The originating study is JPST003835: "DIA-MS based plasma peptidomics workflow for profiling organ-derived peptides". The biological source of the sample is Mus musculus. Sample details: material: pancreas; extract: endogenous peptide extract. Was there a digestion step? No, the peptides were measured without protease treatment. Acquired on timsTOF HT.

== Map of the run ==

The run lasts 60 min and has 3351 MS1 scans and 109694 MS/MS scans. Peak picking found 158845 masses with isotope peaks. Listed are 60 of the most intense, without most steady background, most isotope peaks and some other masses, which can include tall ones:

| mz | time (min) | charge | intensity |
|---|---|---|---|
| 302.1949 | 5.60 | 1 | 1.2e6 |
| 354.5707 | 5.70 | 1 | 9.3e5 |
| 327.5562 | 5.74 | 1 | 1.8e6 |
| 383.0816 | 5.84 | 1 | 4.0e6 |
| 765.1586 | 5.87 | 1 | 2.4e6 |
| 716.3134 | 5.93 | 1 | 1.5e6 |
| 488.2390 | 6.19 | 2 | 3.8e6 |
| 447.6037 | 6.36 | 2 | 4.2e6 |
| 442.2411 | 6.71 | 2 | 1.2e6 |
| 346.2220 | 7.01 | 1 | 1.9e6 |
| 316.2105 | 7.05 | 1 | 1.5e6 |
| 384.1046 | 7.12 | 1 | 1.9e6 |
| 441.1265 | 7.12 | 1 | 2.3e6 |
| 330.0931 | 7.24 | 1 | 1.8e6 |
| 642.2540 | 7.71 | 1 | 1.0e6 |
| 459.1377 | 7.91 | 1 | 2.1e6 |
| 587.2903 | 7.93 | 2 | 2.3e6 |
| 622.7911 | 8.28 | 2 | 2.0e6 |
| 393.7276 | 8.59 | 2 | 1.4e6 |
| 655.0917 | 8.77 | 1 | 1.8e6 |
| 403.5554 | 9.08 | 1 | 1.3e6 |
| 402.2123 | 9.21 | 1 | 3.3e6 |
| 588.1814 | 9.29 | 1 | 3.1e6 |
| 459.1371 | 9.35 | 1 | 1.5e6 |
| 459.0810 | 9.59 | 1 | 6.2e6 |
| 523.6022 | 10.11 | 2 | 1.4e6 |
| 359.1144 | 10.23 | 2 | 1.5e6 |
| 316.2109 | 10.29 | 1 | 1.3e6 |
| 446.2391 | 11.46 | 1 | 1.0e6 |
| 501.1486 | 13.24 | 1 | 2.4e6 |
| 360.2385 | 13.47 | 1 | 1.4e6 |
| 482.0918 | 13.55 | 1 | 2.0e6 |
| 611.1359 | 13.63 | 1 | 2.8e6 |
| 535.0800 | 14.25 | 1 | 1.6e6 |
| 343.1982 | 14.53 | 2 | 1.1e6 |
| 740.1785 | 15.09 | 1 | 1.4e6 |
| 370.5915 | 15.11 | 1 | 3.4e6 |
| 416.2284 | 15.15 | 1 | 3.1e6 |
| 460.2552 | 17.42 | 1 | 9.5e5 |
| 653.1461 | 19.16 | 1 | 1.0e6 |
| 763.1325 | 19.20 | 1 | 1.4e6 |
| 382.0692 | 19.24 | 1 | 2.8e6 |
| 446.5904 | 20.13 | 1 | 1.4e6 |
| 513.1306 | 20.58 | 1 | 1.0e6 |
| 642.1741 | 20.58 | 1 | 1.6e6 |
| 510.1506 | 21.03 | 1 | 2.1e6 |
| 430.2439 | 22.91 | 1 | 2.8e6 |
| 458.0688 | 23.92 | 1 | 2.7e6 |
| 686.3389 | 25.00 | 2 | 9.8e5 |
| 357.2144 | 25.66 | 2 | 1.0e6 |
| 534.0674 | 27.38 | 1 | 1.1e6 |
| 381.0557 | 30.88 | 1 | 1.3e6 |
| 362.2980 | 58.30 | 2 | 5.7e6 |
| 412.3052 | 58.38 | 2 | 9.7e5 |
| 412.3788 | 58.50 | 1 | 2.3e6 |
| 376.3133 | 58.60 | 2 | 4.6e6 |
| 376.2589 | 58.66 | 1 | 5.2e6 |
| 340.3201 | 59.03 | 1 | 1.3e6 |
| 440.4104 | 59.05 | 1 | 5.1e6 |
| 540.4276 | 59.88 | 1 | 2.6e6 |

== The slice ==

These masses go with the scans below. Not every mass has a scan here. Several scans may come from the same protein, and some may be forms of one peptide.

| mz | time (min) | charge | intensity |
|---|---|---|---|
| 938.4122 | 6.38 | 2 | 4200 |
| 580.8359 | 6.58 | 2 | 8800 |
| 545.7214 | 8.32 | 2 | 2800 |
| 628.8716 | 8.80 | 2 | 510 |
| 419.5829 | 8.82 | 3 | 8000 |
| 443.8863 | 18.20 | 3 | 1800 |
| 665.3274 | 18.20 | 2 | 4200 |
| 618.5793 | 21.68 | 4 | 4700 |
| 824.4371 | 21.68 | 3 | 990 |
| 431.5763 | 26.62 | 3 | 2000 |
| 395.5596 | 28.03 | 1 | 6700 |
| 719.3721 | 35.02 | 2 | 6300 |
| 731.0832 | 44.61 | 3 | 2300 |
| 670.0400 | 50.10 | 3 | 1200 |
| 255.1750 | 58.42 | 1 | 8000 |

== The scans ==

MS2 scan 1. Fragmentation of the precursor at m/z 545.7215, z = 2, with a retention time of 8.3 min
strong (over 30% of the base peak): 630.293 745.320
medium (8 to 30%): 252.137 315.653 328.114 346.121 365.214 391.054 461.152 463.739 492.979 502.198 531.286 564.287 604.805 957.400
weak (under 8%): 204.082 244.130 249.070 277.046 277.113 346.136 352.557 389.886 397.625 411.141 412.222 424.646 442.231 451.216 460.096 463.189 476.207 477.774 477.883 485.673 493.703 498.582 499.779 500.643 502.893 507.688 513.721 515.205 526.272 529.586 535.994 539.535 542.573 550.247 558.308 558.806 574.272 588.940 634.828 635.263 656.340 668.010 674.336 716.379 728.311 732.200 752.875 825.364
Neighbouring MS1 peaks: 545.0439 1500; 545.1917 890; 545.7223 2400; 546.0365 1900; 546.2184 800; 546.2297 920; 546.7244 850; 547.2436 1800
Peak assignments: 745.32 (b7), 630.29 (b6), 461.15 (y4), 346.12 (y3), 957.40 (b9), 502.20 (int. PTGMD), 328.11 (y3-18), 315.65 (b6^2+), 442.23 (b4), 244.13 (b2), 249.07 (y2)
Sequence: KDPTGMDPDD (confidence 0.95)

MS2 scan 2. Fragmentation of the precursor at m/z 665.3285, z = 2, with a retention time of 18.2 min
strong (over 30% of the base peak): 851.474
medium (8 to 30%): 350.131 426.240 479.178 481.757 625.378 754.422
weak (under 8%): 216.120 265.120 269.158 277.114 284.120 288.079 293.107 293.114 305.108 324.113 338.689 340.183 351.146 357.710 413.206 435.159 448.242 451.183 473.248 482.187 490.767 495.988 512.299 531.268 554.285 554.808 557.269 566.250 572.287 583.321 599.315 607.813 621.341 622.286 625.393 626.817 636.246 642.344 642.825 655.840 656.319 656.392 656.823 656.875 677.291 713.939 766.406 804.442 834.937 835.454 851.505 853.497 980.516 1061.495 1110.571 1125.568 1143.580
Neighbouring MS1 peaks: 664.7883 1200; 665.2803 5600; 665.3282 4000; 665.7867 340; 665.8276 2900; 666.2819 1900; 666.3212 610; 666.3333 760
Peak assignments: 851.47 (y7), 426.24 (y7^2+), 481.76 (y8-18^2+), 350.13 (b3), 479.18 (b4), 754.42 (y6), 625.38 (y5), 980.52 (y8), 512.30 (y4), 490.77 (y8^2+), 572.29 (y9^2+), 451.18 (a4), 607.81 (y10^2+), 583.32 (int. PEISR), 293.11 (int. YE), 656.32 (precursor-18^2+), 265.12 (int. YE-28), 269.16 (y2), 1061.50 (b9), 1143.58 (y9), 1125.57 (y9-18)
Sequence: DAYEPEISRLH (confidence 0.99)

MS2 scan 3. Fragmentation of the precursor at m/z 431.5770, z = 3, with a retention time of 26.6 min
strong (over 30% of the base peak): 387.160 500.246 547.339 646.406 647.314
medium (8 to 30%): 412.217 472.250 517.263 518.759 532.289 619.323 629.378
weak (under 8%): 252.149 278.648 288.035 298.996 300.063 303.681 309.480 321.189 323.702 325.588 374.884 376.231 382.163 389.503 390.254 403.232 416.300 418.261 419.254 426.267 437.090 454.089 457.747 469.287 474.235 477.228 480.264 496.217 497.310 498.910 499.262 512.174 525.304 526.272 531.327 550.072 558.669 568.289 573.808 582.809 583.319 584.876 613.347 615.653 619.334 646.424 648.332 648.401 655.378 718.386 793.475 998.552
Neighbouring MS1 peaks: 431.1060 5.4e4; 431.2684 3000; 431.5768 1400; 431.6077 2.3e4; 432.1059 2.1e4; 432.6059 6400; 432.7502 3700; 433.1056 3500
Peak assignments: 547.34 (y4), 500.25 (b4), 387.16 (b3), 647.31 (b5), 646.41 (y5), 472.25 (a4), 619.32 (a5), 629.38 (y5-17), 517.26 (b8^2+), 532.29 (int. RDLF), 573.81 (b9^2+), 416.30 (y3), 793.48 (y6), 323.70 (y5^2+)
Sequence: DRDLFVMRLK (confidence 0.99)

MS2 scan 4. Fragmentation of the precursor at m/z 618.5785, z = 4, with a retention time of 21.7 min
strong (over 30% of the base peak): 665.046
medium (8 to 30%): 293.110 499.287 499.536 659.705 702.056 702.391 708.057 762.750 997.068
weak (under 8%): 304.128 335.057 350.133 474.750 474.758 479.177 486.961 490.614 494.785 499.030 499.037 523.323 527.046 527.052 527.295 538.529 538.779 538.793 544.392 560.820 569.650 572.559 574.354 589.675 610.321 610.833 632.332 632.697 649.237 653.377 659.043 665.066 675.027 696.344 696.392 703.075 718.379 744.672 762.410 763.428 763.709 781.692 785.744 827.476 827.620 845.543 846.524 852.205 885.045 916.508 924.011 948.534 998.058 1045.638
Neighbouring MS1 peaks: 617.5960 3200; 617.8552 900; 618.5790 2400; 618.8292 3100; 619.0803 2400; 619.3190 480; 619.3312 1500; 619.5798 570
Relative to scan 2, this peptide measures about 1141.64 Da heavier. Recurring here: that scan's b3 and b4. Shifted by that mass, divided by the ion's charge: that scan's y7^2+ to 997.07 (y17^2+ here).
Peak assignments: 665.05 (y17^3+), 997.07 (y17^2+), 708.06 (y18^3+), 762.41 (y19^3+), 350.13 (b3), 948.53 (y16^2+), 632.70 (y16^3+), 589.68 (y15^3+), 1045.64 (y9), 523.32 (y9^2+), 479.18 (b4), 827.48 (y14^2+), 544.39 (y4)
Sequence: DAYEPEISRLHDSLATERKIK (confidence 0.90)

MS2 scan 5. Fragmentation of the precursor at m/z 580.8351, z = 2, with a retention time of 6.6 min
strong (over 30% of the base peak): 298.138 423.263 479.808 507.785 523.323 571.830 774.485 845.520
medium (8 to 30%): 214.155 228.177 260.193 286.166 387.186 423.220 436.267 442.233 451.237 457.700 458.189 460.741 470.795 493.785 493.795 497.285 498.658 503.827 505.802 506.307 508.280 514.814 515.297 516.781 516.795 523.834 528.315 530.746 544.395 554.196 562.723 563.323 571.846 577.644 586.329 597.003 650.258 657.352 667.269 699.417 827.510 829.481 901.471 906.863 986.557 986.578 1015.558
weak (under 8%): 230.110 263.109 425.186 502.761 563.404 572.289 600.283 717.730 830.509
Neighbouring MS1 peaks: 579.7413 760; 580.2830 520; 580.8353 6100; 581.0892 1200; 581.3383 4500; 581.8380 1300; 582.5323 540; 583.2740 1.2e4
Peak assignments: 523.32 (y9^2+), 845.52 (y7), 571.83 (precursor-18^2+), 507.79 (b9^2+), 298.14 (b3-18), 774.49 (y6), 479.81 (y8^2+), 423.26 (y7^2+), 901.47 (b8), 544.40 (y4), 827.51 (y7-18), 514.81 (y9-17^2+), 515.30 (int. TERK), 470.80 (y8-18^2+), 387.19 (b4), 260.19 (y2), 451.24 (b8^2+), 442.23 (b8-18^2+)
Sequence: DSLATERKIK (confidence 0.99)

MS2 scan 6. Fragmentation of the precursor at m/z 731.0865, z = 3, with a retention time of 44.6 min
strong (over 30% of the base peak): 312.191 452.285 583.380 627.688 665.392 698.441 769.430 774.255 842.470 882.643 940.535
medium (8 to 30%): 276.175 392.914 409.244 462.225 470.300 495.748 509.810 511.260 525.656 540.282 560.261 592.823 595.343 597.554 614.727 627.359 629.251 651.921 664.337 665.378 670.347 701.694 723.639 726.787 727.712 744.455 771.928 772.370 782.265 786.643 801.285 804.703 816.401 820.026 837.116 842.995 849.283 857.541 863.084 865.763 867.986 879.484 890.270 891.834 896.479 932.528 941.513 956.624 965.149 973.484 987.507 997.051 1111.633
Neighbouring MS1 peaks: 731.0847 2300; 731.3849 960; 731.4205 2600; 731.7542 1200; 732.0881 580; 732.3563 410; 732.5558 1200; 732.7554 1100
Peak assignments: 940.54 (y18^2+), 312.19 (b3), 842.47 (y16^2+), 583.38 (y11-18^2+), 997.05 (y19^2+), 470.30 (y8-17^2+), 744.46 (y6), 956.62 (y8), 857.54 (y7), 409.24 (b4), 595.34 (b6)
Sequence: TPLPVSPDNSAGVVLKDLLKQ (confidence 0.90)

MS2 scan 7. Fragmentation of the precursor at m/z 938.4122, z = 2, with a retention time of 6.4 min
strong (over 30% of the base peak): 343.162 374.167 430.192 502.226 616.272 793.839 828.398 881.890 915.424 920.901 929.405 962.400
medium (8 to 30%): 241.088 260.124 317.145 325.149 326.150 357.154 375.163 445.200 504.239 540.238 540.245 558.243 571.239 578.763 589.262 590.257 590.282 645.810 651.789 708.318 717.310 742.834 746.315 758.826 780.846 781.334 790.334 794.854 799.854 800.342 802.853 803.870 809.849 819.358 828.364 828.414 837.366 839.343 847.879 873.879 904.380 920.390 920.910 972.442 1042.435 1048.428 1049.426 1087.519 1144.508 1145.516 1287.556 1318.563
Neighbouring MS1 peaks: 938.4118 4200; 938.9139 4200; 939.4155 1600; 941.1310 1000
Peak assignments: 374.17 (y5), 929.41 (precursor-18^2+), 502.23 (y7), 343.16 (b4), 430.19 (b5), 828.40 (b9), 915.42 (b10), 793.84 (y21-18^2+), 881.89 (y23^2+), 260.12 (y3), 790.33 (y11), 837.37 (b22^2+), 1318.56 (y18), 742.83 (b19-18^2+), 445.20 (y6), 589.26 (y8), 904.38 (y13), 799.85 (b21-18^2+), 1287.56 (b16), 558.24 (b6), 317.15 (y4), 972.44 (b11), 1049.43 (y15 iso1), 800.34 (b21-17^2+), 802.85 (y21^2+), 325.15 (b4-18), 828.36 (b22-18^2+), 1048.43 (y15), 571.24 (y8-18), 758.83 (y20-17^2+), 540.24 (b6-18)
Sequence: [+42.0106]-AASASQGGRSGGGGGSSGAGGGPS (confidence 0.99)

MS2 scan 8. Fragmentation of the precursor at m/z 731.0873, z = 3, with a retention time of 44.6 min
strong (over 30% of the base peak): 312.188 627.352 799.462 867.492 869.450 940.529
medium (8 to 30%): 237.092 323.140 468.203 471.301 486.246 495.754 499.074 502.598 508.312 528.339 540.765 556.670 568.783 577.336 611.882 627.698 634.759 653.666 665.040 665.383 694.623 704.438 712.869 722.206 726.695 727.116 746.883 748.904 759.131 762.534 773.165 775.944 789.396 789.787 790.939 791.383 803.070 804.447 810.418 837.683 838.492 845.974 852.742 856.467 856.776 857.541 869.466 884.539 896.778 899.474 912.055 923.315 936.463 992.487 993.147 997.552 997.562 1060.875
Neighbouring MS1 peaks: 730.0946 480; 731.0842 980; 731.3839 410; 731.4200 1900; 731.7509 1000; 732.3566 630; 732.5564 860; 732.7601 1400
Same precursor as scan 6 and at about the same time. The peaks in common include that scan's b3, y7 and y18^2+.
Peak assignments: 940.53 (y18^2+), 627.35 (y18^3+), 312.19 (b3), 528.34 (y9^2+), 508.31 (b5), 789.40 (b8-18), 577.34 (b6-18), 857.54 (y7)
Sequence: TPLPVSPDNSAGVVLKDLLKQ (confidence 0.60); none of these (confidence 0.40)

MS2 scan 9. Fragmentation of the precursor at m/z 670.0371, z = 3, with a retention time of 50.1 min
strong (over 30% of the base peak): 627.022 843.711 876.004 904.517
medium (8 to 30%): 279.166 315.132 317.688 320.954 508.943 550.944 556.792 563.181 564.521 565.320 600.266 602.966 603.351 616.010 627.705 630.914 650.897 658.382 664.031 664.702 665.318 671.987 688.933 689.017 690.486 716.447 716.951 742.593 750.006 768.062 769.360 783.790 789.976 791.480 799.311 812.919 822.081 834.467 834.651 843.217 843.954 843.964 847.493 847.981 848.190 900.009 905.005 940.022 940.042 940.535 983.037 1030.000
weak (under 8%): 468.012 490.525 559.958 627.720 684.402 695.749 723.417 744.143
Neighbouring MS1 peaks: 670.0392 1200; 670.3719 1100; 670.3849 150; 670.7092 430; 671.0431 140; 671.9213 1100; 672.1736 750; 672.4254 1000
Peak assignments: 904.52 (y16^2+), 876.00 (y15^2+), 627.02 (y17^3+), 847.49 (y14^2+), 789.98 (y13^2+), 603.35 (y16^3+), 664.03 (precursor-18^3+), 630.91 (y10^2+), 940.04 (y17^2+), 315.13 (b4), 716.45 (y12^2+), 279.17 (y2)
Sequence: [+42.0106]-SAGGDFGNPLRKFKLVFL (confidence 0.90)

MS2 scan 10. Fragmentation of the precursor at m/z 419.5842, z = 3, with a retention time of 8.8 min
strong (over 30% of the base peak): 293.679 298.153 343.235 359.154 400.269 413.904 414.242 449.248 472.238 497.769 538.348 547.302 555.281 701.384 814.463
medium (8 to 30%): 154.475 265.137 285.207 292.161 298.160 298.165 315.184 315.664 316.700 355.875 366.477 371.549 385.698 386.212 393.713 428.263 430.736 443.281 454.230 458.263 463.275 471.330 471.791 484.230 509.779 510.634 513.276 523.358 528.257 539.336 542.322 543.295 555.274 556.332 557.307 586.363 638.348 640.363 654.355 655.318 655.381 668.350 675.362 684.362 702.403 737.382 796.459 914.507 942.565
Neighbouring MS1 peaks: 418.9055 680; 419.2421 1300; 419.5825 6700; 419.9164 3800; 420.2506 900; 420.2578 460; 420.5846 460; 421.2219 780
Peak assignments: 343.24 (y3), 701.38 (y6), 298.15 (b2-17), 814.46 (y7), 414.24 (precursor-17^3+ iso1), 449.25 (b7-17^2+), 413.90 (precursor-17^3+), 538.35 (b4-18), 497.77 (b8-17^2+), 293.68 (y5^2+), 547.30 (b9-17^2+), 539.34 (b4-17), 942.57 (y8), 471.33 (y4), 471.79 (y8^2+), 914.51 (b7), 684.36 (y6-17), 586.36 (y5), 315.18 (b2), 796.46 (y7-18), 443.28 (b3), 654.36 (b5-17), 393.71 (b6^2+), 463.28 (y8-17^2+), 543.30 (int. WKID)
Sequence: KWKIDDKPVK (confidence 0.98)

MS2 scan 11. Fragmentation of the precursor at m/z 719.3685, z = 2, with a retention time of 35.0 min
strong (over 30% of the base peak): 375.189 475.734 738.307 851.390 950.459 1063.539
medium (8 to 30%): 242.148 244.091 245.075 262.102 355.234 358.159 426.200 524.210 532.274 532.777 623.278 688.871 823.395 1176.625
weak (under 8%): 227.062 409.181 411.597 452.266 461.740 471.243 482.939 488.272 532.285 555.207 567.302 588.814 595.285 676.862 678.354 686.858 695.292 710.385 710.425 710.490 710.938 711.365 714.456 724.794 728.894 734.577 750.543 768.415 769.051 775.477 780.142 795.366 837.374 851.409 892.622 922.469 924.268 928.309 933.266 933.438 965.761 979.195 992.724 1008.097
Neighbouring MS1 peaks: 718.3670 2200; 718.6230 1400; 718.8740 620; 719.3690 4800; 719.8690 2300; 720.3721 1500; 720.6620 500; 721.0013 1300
Peak assignments: 950.46 (b9), 851.39 (b8), 1063.54 (b10), 475.73 (b9^2+), 738.31 (b7), 375.19 (y3), 532.78 (b10^2+ iso1), 623.28 (b6), 245.08 (y2-17), 1176.63 (b11), 532.27 (b10^2+), 262.10 (y2), 242.15 (int. LQ), 823.40 (a8), 426.20 (b8^2+), 524.21 (b5), 355.23 (int. LLQ), 358.16 (y3-17), 244.09 (y2-18), 471.24 (y4-17), 922.47 (a9), 409.18 (b4), 488.27 (y4), 588.81 (b11^2+), 595.29 (a6)
Sequence: GVHDDVDIVLLQD (confidence 0.99)

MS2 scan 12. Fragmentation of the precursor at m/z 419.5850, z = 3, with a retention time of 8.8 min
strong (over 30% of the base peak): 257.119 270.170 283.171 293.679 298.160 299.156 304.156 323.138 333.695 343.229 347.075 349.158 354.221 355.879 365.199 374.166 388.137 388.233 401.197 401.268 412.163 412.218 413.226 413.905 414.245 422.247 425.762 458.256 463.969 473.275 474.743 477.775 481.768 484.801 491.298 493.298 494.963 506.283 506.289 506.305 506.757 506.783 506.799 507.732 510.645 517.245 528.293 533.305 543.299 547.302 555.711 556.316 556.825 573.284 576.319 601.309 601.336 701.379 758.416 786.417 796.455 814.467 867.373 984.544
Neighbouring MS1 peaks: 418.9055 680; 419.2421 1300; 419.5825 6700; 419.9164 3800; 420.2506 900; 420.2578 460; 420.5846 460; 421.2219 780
Same precursor as scan 10 and at about the same time. Recurring here: scan 10's y3, y5^2+, y6 and y7.
Peak assignments: 413.91 (precursor-17^3+), 343.23 (y3), 701.38 (y6), 786.42 (b6), 270.17 (b4-17^2+), 814.47 (y7), 758.42 (a6), 293.68 (y5^2+), 547.30 (b9-17^2+), 298.16 (b2-17), 506.28 (b8^2+), 796.46 (y7-18), 556.32 (y9-17^2+)
Sequence: KWKIDDKPVK (confidence 0.95)

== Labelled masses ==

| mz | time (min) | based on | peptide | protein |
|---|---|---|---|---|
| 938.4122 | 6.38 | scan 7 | [+42.0106]-AASASQGGRSGGGGGSSGAGGGPS | Spcs2 |
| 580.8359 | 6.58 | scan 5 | DSLATERKIK | Spcs2 |
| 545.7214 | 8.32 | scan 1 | KDPTGMDPDD | Spcs2 |
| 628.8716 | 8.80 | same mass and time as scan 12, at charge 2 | KWKIDDKPVK | Spcs2 |
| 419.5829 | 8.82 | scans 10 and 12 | KWKIDDKPVK | Spcs2 |
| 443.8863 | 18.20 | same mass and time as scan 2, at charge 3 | DAYEPEISRLH | Spcs2 |
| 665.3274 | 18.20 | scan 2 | DAYEPEISRLH | Spcs2 |
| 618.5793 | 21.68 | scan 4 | DAYEPEISRLHDSLATERKIK | Spcs2 |
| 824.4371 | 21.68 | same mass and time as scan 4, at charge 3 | DAYEPEISRLHDSLATERKIK | Spcs2 |
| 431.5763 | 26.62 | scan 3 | DRDLFVMRLK | Eif3a |
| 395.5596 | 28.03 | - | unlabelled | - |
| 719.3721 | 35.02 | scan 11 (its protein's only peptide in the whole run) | GVHDDVDIVLLQD | Abracl (rests on one peptide) |
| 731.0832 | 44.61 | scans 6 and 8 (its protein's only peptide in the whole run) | TPLPVSPDNSAGVVLKDLLKQ | Trip11 (rests on one peptide) |
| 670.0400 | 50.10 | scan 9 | [+42.0106]-SAGGDFGNPLRKFKLVFL | Rab6a (or a close relative) |
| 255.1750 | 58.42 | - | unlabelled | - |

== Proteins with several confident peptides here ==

- Scans 1, 2, 4, 5, 7, 10 and 12: 6 peptides of Signal peptidase complex subunit 2 (Spcs2, Q9CYN2). These scans cover residues 2-25, 38-47, 146-155 and 206-226 of its 226 residues.